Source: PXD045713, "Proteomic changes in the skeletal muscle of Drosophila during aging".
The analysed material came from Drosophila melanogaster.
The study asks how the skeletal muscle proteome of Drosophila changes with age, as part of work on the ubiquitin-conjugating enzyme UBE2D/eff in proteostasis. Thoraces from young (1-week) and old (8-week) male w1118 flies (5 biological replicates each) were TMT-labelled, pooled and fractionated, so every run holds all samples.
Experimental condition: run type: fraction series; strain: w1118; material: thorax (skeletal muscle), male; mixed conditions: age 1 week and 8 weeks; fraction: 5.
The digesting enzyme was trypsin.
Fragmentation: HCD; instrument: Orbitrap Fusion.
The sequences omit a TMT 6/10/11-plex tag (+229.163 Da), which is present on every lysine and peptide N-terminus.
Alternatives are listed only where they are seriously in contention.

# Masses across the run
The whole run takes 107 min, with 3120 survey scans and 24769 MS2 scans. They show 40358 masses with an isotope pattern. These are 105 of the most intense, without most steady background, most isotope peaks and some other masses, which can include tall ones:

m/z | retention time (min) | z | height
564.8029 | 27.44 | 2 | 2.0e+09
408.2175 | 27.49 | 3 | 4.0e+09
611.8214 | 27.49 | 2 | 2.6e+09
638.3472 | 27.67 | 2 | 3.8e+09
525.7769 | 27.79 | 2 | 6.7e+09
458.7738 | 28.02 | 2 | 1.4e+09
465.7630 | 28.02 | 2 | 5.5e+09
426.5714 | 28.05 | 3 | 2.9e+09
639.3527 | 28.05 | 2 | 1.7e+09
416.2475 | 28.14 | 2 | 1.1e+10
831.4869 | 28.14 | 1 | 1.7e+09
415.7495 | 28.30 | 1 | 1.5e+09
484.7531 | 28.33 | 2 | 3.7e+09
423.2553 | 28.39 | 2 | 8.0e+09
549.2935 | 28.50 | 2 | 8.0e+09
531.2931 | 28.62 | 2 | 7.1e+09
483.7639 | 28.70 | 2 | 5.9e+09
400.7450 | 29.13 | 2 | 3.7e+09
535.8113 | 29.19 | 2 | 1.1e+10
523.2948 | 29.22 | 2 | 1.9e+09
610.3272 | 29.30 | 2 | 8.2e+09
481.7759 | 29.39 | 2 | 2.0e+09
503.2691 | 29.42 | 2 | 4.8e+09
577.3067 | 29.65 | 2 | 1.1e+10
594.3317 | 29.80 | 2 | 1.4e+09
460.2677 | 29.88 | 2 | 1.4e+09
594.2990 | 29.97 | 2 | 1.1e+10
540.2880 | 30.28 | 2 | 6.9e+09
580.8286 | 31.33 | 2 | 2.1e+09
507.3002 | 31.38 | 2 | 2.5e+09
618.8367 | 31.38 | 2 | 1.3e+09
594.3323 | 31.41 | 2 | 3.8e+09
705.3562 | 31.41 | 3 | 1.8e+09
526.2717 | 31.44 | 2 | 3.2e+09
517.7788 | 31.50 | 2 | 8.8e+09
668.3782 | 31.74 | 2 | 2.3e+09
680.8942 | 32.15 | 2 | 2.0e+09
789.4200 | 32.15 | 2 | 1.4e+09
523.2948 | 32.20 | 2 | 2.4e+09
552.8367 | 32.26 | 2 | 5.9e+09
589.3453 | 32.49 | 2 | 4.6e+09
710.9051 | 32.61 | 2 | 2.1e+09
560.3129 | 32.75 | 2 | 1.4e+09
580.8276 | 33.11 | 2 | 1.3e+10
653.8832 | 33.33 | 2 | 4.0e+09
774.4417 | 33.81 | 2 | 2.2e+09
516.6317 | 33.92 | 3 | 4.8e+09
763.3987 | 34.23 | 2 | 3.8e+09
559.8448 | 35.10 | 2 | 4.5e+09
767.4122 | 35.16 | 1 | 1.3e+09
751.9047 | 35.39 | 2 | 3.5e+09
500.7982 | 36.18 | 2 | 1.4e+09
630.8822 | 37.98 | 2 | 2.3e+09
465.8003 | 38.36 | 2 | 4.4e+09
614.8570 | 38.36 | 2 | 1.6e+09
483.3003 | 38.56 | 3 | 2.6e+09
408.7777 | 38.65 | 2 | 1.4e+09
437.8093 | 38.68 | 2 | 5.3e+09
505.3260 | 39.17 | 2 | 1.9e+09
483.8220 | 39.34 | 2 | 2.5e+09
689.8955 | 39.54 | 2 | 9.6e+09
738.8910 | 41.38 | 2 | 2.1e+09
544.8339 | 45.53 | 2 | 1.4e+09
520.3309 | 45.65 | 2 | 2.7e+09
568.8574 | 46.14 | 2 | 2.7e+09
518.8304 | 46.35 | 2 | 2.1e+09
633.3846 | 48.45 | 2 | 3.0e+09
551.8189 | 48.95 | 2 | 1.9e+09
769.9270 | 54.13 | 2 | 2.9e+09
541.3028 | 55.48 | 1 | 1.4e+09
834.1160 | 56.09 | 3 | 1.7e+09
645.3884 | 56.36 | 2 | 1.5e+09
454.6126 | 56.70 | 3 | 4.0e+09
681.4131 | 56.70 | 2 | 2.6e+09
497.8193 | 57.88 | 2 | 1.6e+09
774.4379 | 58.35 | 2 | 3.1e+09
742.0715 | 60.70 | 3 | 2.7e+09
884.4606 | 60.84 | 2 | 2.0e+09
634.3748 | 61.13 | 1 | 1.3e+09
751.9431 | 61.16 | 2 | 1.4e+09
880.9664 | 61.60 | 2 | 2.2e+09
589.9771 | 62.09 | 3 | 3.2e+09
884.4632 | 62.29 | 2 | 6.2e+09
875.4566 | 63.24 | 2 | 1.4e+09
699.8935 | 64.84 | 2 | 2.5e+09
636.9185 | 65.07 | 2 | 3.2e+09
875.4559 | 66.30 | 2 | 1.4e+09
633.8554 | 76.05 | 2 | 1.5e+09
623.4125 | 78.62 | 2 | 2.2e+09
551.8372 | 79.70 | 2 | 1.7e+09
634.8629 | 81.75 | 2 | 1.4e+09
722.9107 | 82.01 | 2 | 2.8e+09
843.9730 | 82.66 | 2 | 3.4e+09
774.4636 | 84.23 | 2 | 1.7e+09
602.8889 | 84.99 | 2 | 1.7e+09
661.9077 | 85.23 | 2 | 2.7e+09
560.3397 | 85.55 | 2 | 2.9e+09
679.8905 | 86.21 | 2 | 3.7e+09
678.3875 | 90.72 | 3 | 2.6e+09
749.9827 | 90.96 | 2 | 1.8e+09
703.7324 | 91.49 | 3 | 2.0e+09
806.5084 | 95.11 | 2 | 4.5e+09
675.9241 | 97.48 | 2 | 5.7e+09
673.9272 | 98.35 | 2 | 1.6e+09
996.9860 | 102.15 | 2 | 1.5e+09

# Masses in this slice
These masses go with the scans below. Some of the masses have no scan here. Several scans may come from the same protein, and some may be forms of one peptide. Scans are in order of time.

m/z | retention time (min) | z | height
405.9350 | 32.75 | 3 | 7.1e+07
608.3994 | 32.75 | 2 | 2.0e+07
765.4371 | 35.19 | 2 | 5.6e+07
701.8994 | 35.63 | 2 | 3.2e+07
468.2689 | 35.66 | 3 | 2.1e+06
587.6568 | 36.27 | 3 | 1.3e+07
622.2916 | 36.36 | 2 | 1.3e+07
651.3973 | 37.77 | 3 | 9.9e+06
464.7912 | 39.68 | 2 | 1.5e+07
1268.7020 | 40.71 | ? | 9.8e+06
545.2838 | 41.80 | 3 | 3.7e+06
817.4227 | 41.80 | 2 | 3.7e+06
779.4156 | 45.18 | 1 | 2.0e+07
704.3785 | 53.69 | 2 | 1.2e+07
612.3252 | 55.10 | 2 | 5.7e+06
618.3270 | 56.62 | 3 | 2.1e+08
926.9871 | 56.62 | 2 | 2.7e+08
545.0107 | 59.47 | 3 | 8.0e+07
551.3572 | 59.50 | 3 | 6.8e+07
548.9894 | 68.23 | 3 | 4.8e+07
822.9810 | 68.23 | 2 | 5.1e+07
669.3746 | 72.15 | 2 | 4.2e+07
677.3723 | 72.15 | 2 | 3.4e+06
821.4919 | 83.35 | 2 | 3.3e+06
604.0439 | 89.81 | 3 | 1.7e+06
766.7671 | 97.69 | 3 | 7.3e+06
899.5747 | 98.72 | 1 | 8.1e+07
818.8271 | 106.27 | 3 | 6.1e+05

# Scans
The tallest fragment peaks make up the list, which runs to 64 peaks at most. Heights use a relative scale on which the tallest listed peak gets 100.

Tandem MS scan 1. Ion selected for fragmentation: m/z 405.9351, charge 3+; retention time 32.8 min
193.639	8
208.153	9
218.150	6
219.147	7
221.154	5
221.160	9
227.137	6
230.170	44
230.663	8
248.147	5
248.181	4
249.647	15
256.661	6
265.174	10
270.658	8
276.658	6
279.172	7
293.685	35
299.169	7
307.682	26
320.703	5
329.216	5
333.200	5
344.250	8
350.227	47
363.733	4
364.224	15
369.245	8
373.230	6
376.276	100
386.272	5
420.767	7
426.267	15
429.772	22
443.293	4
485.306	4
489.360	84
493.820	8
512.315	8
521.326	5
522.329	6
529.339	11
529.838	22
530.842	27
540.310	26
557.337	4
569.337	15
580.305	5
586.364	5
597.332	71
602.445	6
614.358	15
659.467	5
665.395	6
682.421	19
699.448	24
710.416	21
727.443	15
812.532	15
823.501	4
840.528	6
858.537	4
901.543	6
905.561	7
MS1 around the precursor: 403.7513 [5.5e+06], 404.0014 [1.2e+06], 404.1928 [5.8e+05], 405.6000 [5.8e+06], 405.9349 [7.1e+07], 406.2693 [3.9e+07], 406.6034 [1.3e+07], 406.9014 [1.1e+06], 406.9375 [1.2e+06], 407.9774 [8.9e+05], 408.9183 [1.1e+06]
Candidate: RGNGLLK (confidence 99%)
Interpreted peaks: b1^2 193.639, whole tag 230.170, b3-17^2 270.658, b3^2 279.172, b4-17^2 299.169, b4^2 307.682, b5^2 364.224, y1 376.276, b1 386.272, b6^2 420.767, b2-17 426.267, b2 443.293, y2 489.360, a3 529.339, b3-17 540.310, b3 557.337, a4 586.364, b4-17 597.332, y3 602.445, b4 614.358, y4 659.467, a5 699.448, b5-17 710.416, b5 727.443, a6 812.532, b6-17 823.501, b6 840.528

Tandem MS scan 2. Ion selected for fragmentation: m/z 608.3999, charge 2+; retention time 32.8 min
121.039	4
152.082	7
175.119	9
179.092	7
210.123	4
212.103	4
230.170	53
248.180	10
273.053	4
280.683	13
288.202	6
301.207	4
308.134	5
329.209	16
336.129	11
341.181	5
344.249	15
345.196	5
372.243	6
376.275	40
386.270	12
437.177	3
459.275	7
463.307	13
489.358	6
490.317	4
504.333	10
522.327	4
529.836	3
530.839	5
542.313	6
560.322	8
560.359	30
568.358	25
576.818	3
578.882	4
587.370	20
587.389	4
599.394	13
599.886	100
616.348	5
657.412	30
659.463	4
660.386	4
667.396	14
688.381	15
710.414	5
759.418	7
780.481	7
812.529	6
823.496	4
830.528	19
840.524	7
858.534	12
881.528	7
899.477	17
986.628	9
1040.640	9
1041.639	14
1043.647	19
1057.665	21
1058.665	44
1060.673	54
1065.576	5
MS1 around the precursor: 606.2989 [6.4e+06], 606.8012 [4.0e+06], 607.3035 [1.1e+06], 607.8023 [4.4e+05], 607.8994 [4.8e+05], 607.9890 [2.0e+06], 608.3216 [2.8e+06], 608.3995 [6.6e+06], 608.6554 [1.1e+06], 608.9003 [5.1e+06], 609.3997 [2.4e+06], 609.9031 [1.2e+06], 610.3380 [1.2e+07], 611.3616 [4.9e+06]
Candidate: RNGVALK (confidence 35%); else RGNGLLK (confidence 25%)
Interpreted peaks for the first candidate: whole tag 230.170, y1 376.275, b1 386.270, y2 489.358, precursor-18^2 599.394, precursor-17^2 599.886, y4 659.463, b5-17 710.414, a6 812.529, b6-17 823.496, y6 830.528, b6 840.524

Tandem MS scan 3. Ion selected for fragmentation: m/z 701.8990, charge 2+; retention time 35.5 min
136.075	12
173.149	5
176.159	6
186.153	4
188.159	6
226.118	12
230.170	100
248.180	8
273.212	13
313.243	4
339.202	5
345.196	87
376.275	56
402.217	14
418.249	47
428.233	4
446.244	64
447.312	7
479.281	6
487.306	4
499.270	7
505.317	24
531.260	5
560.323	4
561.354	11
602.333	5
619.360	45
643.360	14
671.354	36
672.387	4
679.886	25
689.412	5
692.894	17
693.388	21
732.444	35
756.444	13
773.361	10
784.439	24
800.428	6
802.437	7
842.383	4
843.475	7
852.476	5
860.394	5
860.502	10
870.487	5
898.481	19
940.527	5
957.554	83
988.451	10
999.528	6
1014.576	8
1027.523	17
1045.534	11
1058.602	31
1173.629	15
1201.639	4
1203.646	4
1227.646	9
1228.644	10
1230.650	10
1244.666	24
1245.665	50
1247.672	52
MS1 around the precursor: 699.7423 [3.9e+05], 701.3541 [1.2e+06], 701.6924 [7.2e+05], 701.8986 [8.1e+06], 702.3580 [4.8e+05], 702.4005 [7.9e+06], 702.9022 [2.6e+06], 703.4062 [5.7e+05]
Candidate: DTPQLNEK (confidence 99%)
Interpreted peaks: int PQ 226.118, whole tag 230.170, int PQL 339.202, b1 345.196, y1 376.275, a2 418.249, b2-18 428.233, b2 446.244, y6^2 479.281, y2-18 487.306, y2 505.317, y3-17 602.333, y3 619.360, a4 643.360, b4 671.354, precursor-18^2 692.894, precursor-17^2 693.388, y4 732.444, a5 756.444, b5 784.439, y5-17 843.475, y5 860.502, a6 870.487, b6 898.481, y6-17 940.527, y6 957.554, a7 999.528, b7 1027.523, y7 1058.602

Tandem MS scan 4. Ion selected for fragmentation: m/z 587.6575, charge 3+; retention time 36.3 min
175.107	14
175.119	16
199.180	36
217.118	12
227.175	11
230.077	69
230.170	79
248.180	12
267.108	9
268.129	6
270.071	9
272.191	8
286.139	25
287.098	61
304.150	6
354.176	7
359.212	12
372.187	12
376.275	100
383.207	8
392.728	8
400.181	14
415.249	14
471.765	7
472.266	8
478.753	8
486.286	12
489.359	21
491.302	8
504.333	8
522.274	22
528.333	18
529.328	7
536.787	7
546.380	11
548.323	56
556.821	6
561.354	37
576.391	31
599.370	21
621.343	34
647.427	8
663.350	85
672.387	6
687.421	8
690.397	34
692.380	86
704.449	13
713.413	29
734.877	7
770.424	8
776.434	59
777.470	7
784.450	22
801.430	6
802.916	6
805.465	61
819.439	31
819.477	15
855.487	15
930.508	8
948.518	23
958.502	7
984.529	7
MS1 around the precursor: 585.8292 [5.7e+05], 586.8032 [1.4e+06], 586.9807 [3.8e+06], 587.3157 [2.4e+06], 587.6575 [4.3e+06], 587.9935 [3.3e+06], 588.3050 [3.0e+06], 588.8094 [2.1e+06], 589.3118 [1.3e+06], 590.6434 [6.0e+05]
Candidate: EYVALHEEGQK (confidence 99%)
Interpreted peaks: whole tag 230.170, b1 359.212, y1 376.275, b6^2 471.765, b6^2 isotope 472.266, y6^2 478.753, y2 504.333, b2 522.274, y3 561.354, b3 621.343, y4-18 672.387, y4 690.397, b4 692.380, a5 777.470, y5-18 801.430, b5 805.465, y5 819.439

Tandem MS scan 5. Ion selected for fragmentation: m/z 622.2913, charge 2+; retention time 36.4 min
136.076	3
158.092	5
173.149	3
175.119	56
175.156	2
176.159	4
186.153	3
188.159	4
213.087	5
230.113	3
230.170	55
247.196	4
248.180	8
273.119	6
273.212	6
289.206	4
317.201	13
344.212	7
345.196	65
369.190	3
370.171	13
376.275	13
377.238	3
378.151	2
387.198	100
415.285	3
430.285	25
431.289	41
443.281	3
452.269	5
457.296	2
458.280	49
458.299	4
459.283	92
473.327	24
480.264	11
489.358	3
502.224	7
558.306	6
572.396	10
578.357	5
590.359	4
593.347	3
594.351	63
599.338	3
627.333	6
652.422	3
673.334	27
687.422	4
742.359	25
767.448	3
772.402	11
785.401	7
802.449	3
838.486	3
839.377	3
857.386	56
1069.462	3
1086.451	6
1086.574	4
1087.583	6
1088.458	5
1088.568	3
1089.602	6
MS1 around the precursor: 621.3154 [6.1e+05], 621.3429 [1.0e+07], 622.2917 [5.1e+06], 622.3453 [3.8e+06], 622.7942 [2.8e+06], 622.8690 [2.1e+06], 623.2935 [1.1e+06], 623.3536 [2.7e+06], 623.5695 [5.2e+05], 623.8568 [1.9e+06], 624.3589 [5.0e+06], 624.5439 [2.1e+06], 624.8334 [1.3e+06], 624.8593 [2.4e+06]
Candidate: SYFDDPDR (confidence 90%)
Interpreted peaks: imm Y 136.076, y1-17 158.092, y1 175.119, whole tag 230.170, y2-17 273.119, a1 289.206, b1 317.201, y3-18 369.190, y3-17 370.171, y3 387.198, a2 452.269, b2 480.264, y4 502.224, a3 599.338, b3 627.333, b4 742.359, b5-18 839.377, b5 857.386, b7 1069.462

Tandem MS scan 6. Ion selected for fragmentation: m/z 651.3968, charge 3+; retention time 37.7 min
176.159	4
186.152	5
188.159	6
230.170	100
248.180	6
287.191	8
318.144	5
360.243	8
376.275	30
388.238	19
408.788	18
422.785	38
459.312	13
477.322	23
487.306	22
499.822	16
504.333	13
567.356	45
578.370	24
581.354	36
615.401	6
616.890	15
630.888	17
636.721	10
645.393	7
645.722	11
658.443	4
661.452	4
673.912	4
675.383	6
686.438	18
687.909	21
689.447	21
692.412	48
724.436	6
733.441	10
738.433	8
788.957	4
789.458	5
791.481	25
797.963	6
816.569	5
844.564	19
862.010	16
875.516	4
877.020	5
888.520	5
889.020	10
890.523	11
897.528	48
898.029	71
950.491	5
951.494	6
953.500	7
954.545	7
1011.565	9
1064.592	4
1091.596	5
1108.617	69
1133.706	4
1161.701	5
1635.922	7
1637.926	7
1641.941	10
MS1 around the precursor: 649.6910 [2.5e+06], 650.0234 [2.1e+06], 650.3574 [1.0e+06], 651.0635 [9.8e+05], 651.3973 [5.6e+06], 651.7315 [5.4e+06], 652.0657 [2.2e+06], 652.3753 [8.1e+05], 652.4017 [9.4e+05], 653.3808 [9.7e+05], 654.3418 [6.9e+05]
Candidate: GTVKPGYVNTTK (confidence 99%)
Interpreted peaks: whole tag 230.170, b1 287.191, int PGY 318.144, a2 360.243, y1 376.275, b2 388.238, b4^2 422.785, a3 459.312, y2 477.322, b3 487.306, b6^2 499.822, y3 578.370, b7^2 581.354, b8^2 630.888, precursor-18^3 645.393, precursor-17^3 645.722, y4-17 675.383, b9^2 687.909, y4 692.412, y9-18^2 724.436, y9^2 733.441, b10^2 738.433, b11^2 788.957, b11^2 isotope 789.458, y5 791.481, a4 816.569, b4 844.564, y6 954.545, y7 1011.565, y8-17 1091.596, y8 1108.617, a7 1133.706, b7 1161.701

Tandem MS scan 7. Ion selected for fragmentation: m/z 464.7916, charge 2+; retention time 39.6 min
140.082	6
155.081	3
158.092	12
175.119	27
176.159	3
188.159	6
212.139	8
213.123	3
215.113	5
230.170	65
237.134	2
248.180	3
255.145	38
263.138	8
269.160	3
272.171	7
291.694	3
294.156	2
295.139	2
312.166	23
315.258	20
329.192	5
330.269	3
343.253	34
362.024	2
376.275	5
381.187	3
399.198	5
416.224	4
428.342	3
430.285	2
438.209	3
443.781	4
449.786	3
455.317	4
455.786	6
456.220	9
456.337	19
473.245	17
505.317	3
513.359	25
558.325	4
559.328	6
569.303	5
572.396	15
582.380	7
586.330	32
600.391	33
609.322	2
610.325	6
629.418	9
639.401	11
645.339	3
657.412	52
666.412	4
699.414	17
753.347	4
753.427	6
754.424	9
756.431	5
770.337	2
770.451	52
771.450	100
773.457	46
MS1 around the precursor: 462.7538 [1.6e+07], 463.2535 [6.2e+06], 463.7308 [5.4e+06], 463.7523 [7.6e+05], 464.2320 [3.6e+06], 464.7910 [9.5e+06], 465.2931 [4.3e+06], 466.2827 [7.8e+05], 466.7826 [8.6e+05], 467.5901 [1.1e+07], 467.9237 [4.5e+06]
Candidate: LLGSGPR (confidence 99%)
Interpreted peaks: int GP 155.081, y1-17 158.092, y1 175.119, whole tag 230.170, y2-17 255.145, y2 272.171, y3-17 312.166, a1 315.258, y3 329.192, b1 343.253, y4-17 399.198, y4 416.224, a2 428.342, precursor-18^2 455.786, y5-17 456.220, b2 456.337, y5 473.245, b3 513.359, y6-17 569.303, a4 572.396, b4-18 582.380, y6 586.330, b4 600.391, a5 629.418, b5-18 639.401, b5 657.412

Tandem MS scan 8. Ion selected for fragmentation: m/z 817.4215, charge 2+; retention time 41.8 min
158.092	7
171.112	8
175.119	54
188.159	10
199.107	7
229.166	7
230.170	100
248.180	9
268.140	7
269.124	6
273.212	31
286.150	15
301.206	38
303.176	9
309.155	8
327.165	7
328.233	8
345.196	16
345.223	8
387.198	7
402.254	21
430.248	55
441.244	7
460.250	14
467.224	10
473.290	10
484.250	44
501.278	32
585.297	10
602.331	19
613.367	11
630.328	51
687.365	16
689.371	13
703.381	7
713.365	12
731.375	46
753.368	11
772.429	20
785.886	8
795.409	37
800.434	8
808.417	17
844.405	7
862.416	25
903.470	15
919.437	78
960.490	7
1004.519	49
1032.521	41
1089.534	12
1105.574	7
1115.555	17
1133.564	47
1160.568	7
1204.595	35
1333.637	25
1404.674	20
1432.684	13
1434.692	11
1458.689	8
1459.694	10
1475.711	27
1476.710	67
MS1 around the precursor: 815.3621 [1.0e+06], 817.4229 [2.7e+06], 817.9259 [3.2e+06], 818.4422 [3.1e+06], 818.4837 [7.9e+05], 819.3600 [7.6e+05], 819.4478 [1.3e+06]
Candidate: AEAETMGLTPTQR (confidence 99%)
Interpreted peaks: y1-17 158.092, int GL 171.112, y1 175.119, int TP 199.107, whole tag 230.170, a1 273.212, y2-17 286.150, b1 301.206, y2 303.176, int PTQ-18 309.155, int PTQ 327.165, y3-17 387.198, a2 402.254, b2 430.248, a3 473.290, y4-17 484.250, y5-17 585.297, a4 602.331, b4 630.328, a5 703.381, b5-18 713.365, b5 731.375, y7 772.429, precursor-18^2 808.417, b6-18 844.405, b6 862.416, y8 903.470, b7 919.437, y9 1004.519, b8 1032.521, a9 1105.574, b9-18 1115.555, b9 1133.564, y11 1204.595, y12 1333.637

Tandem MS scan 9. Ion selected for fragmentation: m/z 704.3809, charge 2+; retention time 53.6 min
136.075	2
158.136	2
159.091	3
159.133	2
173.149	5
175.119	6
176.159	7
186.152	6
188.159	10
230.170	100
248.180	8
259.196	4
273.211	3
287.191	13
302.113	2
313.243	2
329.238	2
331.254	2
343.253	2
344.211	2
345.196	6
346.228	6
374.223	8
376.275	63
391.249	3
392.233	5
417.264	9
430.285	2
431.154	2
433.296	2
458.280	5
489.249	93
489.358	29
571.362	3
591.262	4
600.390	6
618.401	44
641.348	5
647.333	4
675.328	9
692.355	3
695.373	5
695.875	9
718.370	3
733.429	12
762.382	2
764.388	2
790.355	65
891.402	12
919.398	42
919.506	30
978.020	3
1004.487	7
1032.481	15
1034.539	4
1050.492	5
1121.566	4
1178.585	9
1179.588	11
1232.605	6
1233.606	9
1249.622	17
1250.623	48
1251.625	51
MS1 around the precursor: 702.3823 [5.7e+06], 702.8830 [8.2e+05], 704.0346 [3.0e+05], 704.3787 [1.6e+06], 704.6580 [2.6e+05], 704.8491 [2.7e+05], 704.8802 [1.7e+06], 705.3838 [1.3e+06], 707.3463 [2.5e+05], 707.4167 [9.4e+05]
Candidate: GSDWDEIK (confidence 99%)
Interpreted peaks: imm W 159.091, whole tag 230.170, a1 259.196, b1 287.191, int DW 302.113, a2 346.228, b2 374.223, y1 376.275, int WDE 431.154, b3 489.249, y2 489.358, y3-18 600.390, y3 618.401, a4 647.333, b4 675.328, precursor-18^2 695.373, y4 733.429, b5 790.355, a6 891.402, b6 919.398, y5 919.506, a7 1004.487, b7 1032.481, y6 1034.539, y7 1121.566

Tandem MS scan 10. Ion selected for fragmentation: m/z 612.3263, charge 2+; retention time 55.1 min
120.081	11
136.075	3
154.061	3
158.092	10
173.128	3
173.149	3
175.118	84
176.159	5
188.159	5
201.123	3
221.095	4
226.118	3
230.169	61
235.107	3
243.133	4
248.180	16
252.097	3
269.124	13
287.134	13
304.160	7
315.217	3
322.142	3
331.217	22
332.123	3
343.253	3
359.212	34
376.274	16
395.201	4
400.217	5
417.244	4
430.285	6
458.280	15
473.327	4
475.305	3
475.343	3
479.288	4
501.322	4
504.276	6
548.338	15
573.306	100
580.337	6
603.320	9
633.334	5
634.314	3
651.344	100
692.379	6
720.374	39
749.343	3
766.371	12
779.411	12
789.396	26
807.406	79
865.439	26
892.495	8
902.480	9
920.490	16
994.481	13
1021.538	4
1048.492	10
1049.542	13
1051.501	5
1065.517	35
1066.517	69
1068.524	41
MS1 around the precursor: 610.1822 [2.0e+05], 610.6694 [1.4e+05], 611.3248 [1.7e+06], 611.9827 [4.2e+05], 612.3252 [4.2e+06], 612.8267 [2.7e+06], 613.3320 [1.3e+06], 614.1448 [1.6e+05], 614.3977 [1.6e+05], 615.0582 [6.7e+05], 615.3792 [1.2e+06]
Candidate: EVDFSIER (confidence 99%)
Interpreted peaks: imm F 120.081, y1-17 158.092, int SI-28 173.128, y1 175.118, int SI 201.123, whole tag 230.169, int FS 235.107, int IE 243.133, y2-17 287.134, y2 304.160, a1 331.217, b1 359.212, y3-17 400.217, y3 417.244, a2 430.285, b2 458.280, y4 504.276, b3 573.306, precursor-18^2 603.320, y5-18 633.334, y5-17 634.314, y5 651.344, a4 692.379, b4 720.374, y6-17 749.343, y6 766.371, a5 779.411, b5-18 789.396, b5 807.406, y7 865.439, a6 892.495, b6-18 902.480, b6 920.490, a7 1021.538, b7 1049.542

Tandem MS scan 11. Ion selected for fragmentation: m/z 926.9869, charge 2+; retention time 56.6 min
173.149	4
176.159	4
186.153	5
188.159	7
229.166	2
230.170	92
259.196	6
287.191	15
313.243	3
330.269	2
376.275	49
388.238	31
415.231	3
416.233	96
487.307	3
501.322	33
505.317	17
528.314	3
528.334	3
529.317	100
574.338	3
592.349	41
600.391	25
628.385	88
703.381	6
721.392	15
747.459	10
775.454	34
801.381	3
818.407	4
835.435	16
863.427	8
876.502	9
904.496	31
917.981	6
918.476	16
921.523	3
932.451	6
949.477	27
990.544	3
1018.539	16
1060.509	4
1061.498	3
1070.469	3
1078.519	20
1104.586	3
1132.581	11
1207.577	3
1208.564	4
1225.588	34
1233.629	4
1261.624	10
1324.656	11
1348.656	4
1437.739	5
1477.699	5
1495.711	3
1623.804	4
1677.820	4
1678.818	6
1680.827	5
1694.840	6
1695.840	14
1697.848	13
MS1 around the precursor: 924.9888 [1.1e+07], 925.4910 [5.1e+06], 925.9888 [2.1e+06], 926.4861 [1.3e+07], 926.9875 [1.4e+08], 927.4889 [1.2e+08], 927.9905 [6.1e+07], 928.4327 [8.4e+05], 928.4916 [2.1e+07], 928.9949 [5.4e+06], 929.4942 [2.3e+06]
Candidate: GELVFENNESEK (confidence 99%)
Interpreted peaks: whole tag 230.170, a1 259.196, b1 287.191, y1 376.275, a2 388.238, b2 416.233, y2-18 487.307, a3 501.322, y2 505.317, b3 529.317, y3-18 574.338, y3 592.349, a4 600.391, b4 628.385, y4-18 703.381, y4 721.392, a5 747.459, b5 775.454, y5-17 818.407, y5 835.435, a6 876.502, b6 904.496, precursor-18^2 917.981, precursor-17^2 918.476, y6-17 932.451, y6 949.477, a7 990.544, b7 1018.539, y7-18 1060.509, y7-17 1061.498, y7 1078.519, a8 1104.586, b8 1132.581, y8-18 1207.577, y8-17 1208.564, y8 1225.588, a9 1233.629, b9 1261.624, y9 1324.656, b10 1348.656, y10 1437.739, b11 1477.699

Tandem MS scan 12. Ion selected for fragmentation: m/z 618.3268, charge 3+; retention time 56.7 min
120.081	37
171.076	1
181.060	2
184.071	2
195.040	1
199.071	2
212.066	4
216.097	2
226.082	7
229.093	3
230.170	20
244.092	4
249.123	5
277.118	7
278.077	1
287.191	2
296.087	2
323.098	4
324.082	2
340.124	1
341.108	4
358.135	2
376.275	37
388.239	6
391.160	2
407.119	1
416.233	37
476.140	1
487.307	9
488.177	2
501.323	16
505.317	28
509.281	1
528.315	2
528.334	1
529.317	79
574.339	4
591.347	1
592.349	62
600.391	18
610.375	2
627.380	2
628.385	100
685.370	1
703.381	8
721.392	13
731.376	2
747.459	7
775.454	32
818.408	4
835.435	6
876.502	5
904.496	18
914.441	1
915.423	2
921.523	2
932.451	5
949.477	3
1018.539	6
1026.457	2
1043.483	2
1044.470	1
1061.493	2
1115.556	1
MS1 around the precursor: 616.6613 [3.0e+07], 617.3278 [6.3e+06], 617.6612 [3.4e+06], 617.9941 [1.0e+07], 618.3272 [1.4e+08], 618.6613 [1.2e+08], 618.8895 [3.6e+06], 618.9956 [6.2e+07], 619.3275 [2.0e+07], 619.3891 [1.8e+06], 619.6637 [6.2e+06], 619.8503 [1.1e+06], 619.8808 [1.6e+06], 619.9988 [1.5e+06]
Same neutral mass as scan 11, at another charge and at about the same time. Shared peaks include that scan's b6, b7, y1, y2, y3, y4, y5 and y6.
Candidate: GELVFENNESEK (confidence 99%)
Interpreted peaks: imm F 120.081, int EN-28 216.097, int EN-18 226.082, int NN 229.093, whole tag 230.170, int EN 244.092, int FE-28 249.123, int FE 277.118, b1 287.191, int ENN-18 340.124, int ENN 358.135, y1 376.275, a2 388.239, int FEN 391.160, b2 416.233, y2-18 487.307, a3 501.323, y2 505.317, b3 529.317, y3-18 574.339, y3 592.349, a4 600.391, b4-18 610.375, b4 628.385, y4-18 703.381, y4 721.392, a5 747.459, b5 775.454, y5-17 818.408, y5 835.435, a6 876.502, b6 904.496, y6-17 932.451, y6 949.477, b7 1018.539, y7-17 1061.493, b8-17 1115.556

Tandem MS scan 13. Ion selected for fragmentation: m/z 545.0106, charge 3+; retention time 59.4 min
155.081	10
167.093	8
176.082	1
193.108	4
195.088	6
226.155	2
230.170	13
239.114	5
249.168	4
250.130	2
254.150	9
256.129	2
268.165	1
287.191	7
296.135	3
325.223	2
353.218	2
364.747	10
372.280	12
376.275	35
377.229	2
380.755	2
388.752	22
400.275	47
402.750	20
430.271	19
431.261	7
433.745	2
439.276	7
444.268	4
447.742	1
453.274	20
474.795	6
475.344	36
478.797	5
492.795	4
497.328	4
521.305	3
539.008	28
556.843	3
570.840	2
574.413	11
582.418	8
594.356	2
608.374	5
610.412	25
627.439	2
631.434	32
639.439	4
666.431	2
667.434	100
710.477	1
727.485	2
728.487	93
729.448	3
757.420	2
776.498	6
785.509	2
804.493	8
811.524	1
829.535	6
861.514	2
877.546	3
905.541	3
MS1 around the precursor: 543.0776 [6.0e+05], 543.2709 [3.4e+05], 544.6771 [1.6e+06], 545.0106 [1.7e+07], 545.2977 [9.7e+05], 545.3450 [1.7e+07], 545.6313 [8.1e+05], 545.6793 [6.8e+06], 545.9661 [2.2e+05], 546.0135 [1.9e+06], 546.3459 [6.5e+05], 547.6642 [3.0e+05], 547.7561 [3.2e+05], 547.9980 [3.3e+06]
Candidate: GIPLGHTPGVVK (confidence 99%)
Interpreted peaks: int PG 155.081, int GH-28 167.093, int GH 195.088, whole tag 230.170, int HT 239.114, int PGV 254.150, int TPG 256.129, int PLG 268.165, b1 287.191, int GHT 296.135, int PGVV 353.218, y5^2 364.747, a2 372.280, y1 376.275, b2 400.275, b6^2 402.750, b7-18^2 444.268, b7^2 453.274, y7-18^2 474.795, y2 475.344, b8-18^2 492.795, b3 497.328, b9-18^2 521.305, precursor-18^3 539.008, b10-18^2 570.840, y3 574.413, a4 582.418, y10-18^2 608.374, b4 610.412, y4 631.434, a5 639.439, b5 667.434, y5 728.487, a6 776.498, b6 804.493, y6-18 811.524, y6 829.535, a7 877.546, b7 905.541

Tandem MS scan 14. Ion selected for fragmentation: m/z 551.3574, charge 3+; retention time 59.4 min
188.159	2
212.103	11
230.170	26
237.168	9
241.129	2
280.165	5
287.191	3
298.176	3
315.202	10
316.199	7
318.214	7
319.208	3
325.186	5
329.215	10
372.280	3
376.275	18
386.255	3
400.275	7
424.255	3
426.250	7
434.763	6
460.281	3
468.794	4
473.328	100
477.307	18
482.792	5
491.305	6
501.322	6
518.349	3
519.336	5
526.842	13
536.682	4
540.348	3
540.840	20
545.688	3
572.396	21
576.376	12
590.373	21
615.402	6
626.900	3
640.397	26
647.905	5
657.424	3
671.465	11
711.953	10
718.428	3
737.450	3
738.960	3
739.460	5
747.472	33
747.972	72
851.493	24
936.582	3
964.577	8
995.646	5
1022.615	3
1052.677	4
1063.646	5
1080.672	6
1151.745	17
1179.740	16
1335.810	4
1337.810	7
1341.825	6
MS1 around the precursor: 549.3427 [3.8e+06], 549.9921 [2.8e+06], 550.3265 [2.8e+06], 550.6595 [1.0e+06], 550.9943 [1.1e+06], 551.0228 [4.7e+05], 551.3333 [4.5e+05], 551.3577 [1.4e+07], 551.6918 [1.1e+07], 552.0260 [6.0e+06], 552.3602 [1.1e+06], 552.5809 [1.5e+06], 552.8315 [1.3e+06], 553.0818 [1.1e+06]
Candidate: GITRPNIVVPK (confidence 99%)
Interpreted peaks: int PN 212.103, whole tag 230.170, y2^2 237.168, b1 287.191, int PNI 325.186, b4^2 329.215, a2 372.280, y1 376.275, b2 400.275, int PNIV 424.255, b6-17^2 426.250, b6^2 434.763, y2 473.328, b7-17^2 482.792, b7^2 491.305, b3 501.322, b8^2 540.840, precursor-17^3 545.688, y3 572.396, y8^2 576.376, b9^2 590.373, y9^2 626.900, b4-17 640.397, b4 657.424, y4 671.465, b5-17 737.450, b6-17 851.493, b7-17 964.577, y7 995.646, a8 1052.677, b8-17 1063.646, b8 1080.672, y8 1151.745, b9 1179.740

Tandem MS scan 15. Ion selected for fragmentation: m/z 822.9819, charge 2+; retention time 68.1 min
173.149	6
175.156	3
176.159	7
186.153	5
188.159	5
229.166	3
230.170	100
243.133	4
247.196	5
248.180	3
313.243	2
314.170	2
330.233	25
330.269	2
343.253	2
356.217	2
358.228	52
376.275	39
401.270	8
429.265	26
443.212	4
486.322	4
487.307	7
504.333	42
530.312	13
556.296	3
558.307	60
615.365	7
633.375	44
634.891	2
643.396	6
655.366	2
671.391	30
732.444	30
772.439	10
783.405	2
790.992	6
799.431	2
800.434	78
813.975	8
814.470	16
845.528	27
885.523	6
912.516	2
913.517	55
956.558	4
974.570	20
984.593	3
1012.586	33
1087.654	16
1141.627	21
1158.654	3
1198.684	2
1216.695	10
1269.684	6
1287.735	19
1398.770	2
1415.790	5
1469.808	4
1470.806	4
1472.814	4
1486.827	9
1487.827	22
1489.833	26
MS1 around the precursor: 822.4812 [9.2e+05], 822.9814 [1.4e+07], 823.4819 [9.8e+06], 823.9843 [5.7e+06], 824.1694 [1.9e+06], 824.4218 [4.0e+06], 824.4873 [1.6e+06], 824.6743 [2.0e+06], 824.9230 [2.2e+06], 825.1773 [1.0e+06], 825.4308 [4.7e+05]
Candidate: QAELELVEQK (confidence 99%)
Interpreted peaks: whole tag 230.170, int EL 243.133, int AEL 314.170, a1 330.233, int LEL 356.217, b1 358.228, y1 376.275, a2 401.270, b2 429.265, int AELE 443.212, y2-18 486.322, y2-17 487.307, y2 504.333, a3 530.312, b3 558.307, y3-18 615.365, y3 633.375, a4 643.396, b4 671.391, y4 732.444, a5 772.439, b5-17 783.405, b5 800.434, precursor-18^2 813.975, precursor-17^2 814.470, y5 845.528, a6 885.523, b6 913.517, y6-18 956.558, y6 974.570, a7 984.593, b7 1012.586, y7 1087.654, b8 1141.627, y8-18 1198.684, y8 1216.695, b9 1269.684, y9 1287.735

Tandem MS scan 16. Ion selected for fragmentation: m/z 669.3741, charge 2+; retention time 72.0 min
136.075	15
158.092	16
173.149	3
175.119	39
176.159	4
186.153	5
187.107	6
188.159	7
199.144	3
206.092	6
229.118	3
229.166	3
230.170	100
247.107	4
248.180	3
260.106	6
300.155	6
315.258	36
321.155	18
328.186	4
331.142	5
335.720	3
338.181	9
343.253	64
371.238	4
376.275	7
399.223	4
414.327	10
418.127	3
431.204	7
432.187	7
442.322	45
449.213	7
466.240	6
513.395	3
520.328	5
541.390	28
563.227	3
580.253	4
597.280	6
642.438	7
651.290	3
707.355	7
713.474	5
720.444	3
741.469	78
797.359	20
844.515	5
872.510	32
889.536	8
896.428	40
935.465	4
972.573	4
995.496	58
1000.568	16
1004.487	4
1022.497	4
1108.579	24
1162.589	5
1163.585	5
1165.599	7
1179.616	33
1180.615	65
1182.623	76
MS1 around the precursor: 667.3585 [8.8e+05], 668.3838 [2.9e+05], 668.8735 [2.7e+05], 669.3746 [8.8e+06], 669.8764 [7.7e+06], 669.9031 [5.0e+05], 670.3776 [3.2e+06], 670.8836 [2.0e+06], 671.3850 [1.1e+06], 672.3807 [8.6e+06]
Candidate: LVVEAMQYR (confidence 99%)
Interpreted peaks: imm Y 136.075, y1-17 158.092, y1 175.119, int VV 199.144, int VE 229.118, whole tag 230.170, int MQ 260.106, int VEA 300.155, a1 315.258, y2-17 321.155, int VVE 328.186, int AMQ 331.142, y2 338.181, b1 343.253, int VVEA 399.223, a2 414.327, b2 442.322, y3-17 449.213, y3 466.240, a3 513.395, b3 541.390, y4-17 580.253, y4 597.280, y5-17 651.290, a5 713.474, b5 741.469, y6 797.359, a6 844.515, b6 872.510, y7 896.428, a7 972.573, y8 995.496, b7 1000.568

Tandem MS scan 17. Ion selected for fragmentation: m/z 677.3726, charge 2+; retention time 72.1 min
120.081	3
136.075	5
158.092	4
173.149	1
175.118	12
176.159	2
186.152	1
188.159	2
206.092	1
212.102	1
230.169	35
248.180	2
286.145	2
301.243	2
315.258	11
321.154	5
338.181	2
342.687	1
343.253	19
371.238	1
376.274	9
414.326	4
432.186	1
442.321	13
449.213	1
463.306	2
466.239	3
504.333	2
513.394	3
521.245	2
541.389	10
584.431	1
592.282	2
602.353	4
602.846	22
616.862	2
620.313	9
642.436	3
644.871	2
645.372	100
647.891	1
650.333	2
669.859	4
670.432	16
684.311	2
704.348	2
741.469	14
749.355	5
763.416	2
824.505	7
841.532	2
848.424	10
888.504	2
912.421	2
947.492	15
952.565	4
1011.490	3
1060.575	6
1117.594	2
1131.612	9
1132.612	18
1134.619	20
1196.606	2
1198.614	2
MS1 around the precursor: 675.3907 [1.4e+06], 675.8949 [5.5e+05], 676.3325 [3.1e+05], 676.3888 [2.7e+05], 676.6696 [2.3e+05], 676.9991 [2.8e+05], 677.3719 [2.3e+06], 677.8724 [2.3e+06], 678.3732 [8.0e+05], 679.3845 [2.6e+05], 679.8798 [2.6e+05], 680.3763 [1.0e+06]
Relative to scan 16, the neutral mass is about 16.00 Da heavier. Recurring here: that scan's b1, b2, b3, b5, y1, y2 and y3. Moved by the same mass: scan 16's b6 to 888.504, y7 to 912.421, y8 to 1011.490.
Candidate: LVVEAM(ox)QYR (confidence 99%)
Interpreted peaks: imm Y 136.075, y1-17 158.092, y1 175.118, whole tag 230.169, a1 315.258, y2-17 321.154, y2 338.181, b1 343.253, a2 414.326, b2 442.321, y3-17 449.213, y3 466.239, a3 513.394, b3 541.389, y5-64 620.313, a4 642.436, precursor-64^2 645.372, b4 670.432, y5 684.311, b5 741.469, y6-64 749.355, b6-64 824.505, y7-64 848.424, b6 888.504, y7 912.421, y8-64 947.492, b7-64 952.565, y8 1011.490

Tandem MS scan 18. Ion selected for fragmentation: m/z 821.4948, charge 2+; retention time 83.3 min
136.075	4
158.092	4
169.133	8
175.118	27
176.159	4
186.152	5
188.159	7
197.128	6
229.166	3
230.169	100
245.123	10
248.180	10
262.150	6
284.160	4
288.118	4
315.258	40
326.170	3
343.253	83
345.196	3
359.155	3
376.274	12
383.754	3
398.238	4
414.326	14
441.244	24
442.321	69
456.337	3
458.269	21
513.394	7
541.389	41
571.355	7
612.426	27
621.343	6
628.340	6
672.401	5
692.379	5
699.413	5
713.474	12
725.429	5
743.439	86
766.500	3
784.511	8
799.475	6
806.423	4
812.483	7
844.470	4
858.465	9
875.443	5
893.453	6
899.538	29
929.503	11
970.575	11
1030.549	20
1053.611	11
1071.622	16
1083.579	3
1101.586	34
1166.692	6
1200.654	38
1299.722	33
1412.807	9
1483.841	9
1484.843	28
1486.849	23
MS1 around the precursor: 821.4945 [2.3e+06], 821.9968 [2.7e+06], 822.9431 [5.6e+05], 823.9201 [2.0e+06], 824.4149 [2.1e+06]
Candidate: LVVATADATLPVSR (confidence 90%)
Interpreted peaks: y1-17 158.092, int PV-28 169.133, y1 175.118, int PV 197.128, whole tag 230.169, y2-17 245.123, y2 262.150, int PVS 284.160, int TAD 288.118, a1 315.258, b1 343.253, int ATAD 359.155, a2 414.326, y4-17 441.244, b2 442.321, y4 458.269, a3 513.394, b3 541.389, y5 571.355, b4 612.426, y6 672.401, b5 713.474, y7-18 725.429, y7 743.439, b6-18 766.500, b6 784.511, precursor-18^2 812.483, y8 858.465, b7 899.538, y9 929.503, b8 970.575, y10 1030.549, b9-18 1053.611, b9 1071.622, y11-18 1083.579, y11 1101.586, b10-18 1166.692, y12 1200.654, y13 1299.722

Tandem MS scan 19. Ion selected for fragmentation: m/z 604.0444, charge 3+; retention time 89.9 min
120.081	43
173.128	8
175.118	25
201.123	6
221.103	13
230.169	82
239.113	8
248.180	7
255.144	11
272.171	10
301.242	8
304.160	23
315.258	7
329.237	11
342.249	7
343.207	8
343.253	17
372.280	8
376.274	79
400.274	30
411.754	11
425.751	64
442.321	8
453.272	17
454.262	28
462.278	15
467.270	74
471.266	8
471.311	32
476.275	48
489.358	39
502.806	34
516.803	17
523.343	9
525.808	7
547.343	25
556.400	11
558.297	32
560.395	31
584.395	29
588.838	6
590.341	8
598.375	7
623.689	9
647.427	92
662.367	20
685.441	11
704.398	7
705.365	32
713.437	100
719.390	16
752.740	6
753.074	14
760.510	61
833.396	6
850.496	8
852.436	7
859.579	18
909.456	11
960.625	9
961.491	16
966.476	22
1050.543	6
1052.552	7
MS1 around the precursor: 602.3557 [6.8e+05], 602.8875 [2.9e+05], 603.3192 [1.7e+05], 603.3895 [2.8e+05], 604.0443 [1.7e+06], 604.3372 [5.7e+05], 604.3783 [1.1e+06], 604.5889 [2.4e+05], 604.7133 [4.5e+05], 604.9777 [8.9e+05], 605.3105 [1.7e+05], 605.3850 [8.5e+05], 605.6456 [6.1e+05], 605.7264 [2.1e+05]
Candidate: LQIEHTVISAIK (confidence 99%)
Interpreted peaks: int TV-28 173.128, int TV 201.123, int HT-18 221.103, whole tag 230.169, int HT 239.113, a1 315.258, b1 343.253, y1 376.274, b5^2 425.751, b6-18^2 467.270, b2 471.311, b6^2 476.275, y2 489.358, b7-18^2 516.803, b7^2 525.808, a3 556.400, y3 560.395, b3 584.395, y4 647.427, a4 685.441, b4 713.437, y5 760.510, b5 850.496, y6 859.579, y7 960.625

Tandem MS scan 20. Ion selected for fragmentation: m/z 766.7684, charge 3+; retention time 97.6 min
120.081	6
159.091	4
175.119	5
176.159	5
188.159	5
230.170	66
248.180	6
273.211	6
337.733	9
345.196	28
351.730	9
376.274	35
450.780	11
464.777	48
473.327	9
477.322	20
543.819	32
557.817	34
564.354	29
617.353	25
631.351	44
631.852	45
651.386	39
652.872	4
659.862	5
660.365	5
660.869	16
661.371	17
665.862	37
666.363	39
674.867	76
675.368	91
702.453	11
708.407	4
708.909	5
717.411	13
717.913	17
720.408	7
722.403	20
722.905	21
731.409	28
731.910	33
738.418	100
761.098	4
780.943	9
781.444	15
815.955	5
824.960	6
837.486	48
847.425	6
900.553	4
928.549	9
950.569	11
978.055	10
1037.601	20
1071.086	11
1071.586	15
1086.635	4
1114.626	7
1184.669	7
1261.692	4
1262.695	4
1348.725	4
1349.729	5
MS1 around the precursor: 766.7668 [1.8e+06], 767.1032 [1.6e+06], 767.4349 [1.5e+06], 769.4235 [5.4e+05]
Candidate: DKPEWFSLVSSSTK (confidence 99%)
Interpreted peaks: imm F 120.081, imm W 159.091, whole tag 230.170, b1 345.196, b2^2 351.730, y1 376.274, b4^2 464.777, y2 477.322, b5^2 557.817, y3 564.354, b6^2 631.351, b6^2 isotope 631.852, y4 651.386, b7-18^2 665.862, b7-18^2 isotope 666.363, b7^2 674.867, b7^2 isotope 675.368, b2 702.453, y5-18 720.408, b8-18^2 722.403, b8-18^2 isotope 722.905, b8^2 731.409, b8^2 isotope 731.910, y5 738.418, precursor-17^3 761.098, b9^2 780.943, b9^2 isotope 781.444, y6 837.486, a4 900.553, b4 928.549, y7 950.569, y8 1037.601, a5 1086.635, b5 1114.626, y9 1184.669, b6 1261.692, b6 isotope 1262.695, b7 1348.725, b7 isotope 1349.729

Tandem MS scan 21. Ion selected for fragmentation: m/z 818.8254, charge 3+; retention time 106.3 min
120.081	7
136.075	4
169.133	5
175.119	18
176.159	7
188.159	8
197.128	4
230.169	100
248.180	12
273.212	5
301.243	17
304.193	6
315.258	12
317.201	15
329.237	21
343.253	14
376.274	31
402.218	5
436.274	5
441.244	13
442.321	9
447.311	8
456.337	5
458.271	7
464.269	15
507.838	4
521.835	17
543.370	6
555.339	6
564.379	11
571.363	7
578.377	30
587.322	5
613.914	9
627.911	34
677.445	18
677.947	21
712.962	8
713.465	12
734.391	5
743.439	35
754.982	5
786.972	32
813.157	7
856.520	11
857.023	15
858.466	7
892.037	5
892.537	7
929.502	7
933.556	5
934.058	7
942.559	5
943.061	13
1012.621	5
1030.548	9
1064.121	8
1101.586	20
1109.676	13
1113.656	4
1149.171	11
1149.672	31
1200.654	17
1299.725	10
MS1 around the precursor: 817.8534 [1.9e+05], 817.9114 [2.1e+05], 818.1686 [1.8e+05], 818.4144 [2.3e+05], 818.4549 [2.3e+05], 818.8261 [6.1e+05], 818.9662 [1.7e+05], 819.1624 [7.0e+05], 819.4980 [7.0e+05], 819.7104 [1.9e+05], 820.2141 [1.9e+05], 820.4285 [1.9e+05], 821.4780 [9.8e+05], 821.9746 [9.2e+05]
Relative to scan 18, the neutral mass is about 812.48 Da heavier. Shared peaks include scan 18's y4, y7, y8, y9, y10, y11, y12 and y13.
Candidate: VLENKLVVATADATLPVSR (confidence 99%)
Interpreted peaks: int PV-28 169.133, y1 175.119, int PV 197.128, whole tag 230.169, a1 301.243, b1 329.237, y4-17 441.244, b2 442.321, y4 458.271, b5^2 521.835, a3 543.370, b3 571.363, b6^2 578.377, b7^2 627.911, b8^2 677.445, b8^2 isotope 677.947, b9^2 712.962, b9^2 isotope 713.465, y7 743.439, precursor-17^3 813.157, b12^2 856.520, b12^2 isotope 857.023, y8 858.466, b13^2 892.037, b13^2 isotope 892.537, y9 929.502, b14-18^2 933.556, b14-18^2 isotope 934.058, b14^2 942.559, y10 1030.548, y11 1101.586, y12 1200.654, y13 1299.725

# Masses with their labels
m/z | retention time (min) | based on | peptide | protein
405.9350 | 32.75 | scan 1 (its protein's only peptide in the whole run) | RGNGLLK | RpS16 (rests on one peptide)
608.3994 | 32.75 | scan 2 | RNGVALK (only a guess) | -
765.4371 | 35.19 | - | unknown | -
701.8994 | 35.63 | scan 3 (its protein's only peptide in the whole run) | DTPQLNEK | qkr58E-1 (rests on one peptide)
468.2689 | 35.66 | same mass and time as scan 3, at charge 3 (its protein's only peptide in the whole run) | DTPQLNEK | qkr58E-1 (rests on one peptide)
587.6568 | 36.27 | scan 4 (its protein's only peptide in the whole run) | EYVALHEEGQK | Ugt36A1 (rests on one peptide)
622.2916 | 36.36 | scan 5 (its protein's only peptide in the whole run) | SYFDDPDR | gas (rests on one peptide)
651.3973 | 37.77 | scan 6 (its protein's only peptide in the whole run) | GTVKPGYVNTTK | Coq3 (rests on one peptide)
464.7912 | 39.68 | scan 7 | LLGSGPR | a variant or close relative of Fum1
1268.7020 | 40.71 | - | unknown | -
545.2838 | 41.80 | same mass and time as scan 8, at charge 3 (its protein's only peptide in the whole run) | AEAETMGLTPTQR | MsrA (rests on one peptide)
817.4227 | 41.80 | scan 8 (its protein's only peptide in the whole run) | AEAETMGLTPTQR | MsrA (rests on one peptide)
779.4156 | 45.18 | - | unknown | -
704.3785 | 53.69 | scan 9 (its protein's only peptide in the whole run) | GSDWDEIK | Ufl1 (rests on one peptide)
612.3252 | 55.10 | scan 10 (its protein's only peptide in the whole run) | EVDFSIER | AT29263p (B9A0N1) (rests on one peptide)
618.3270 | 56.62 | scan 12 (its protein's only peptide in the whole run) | GELVFENNESEK | Calx (rests on one peptide)
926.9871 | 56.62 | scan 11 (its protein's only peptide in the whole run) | GELVFENNESEK | Calx (rests on one peptide)
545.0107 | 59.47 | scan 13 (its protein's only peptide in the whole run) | GIPLGHTPGVVK | Glyoxylate reductase/hydroxypyruvate reductase (Q9VII9) (rests on one peptide)
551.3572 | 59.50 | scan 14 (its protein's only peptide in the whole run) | GITRPNIVVPK | Sply (rests on one peptide)
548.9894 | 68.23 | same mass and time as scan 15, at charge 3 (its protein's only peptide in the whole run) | QAELELVEQK | CG3107 (rests on one peptide)
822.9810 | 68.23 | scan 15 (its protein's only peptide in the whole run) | QAELELVEQK | CG3107 (rests on one peptide)
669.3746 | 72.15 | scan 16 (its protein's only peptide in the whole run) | LVVEAMQYR | Cyp9b2 (rests on one peptide)
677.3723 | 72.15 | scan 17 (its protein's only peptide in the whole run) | LVVEAM(ox)QYR | Cyp9b2 (rests on one peptide)
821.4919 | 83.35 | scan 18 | LVVATADATLPVSR | UQCR-C2
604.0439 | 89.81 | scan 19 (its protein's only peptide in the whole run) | LQIEHTVISAIK | CG2691 (rests on one peptide)
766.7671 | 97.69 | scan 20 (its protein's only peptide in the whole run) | DKPEWFSLVSSSTK | Glutathione S-transferase omega class (D1KS75) (rests on one peptide)
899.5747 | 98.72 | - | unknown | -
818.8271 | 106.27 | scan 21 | VLENKLVVATADATLPVSR | UQCR-C2

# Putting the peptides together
- Scans 18 and 21: 2 peptides of AT02348p (UQCR-C2, Q9VV75). These scans cover residues 36-54 of its 440 residues.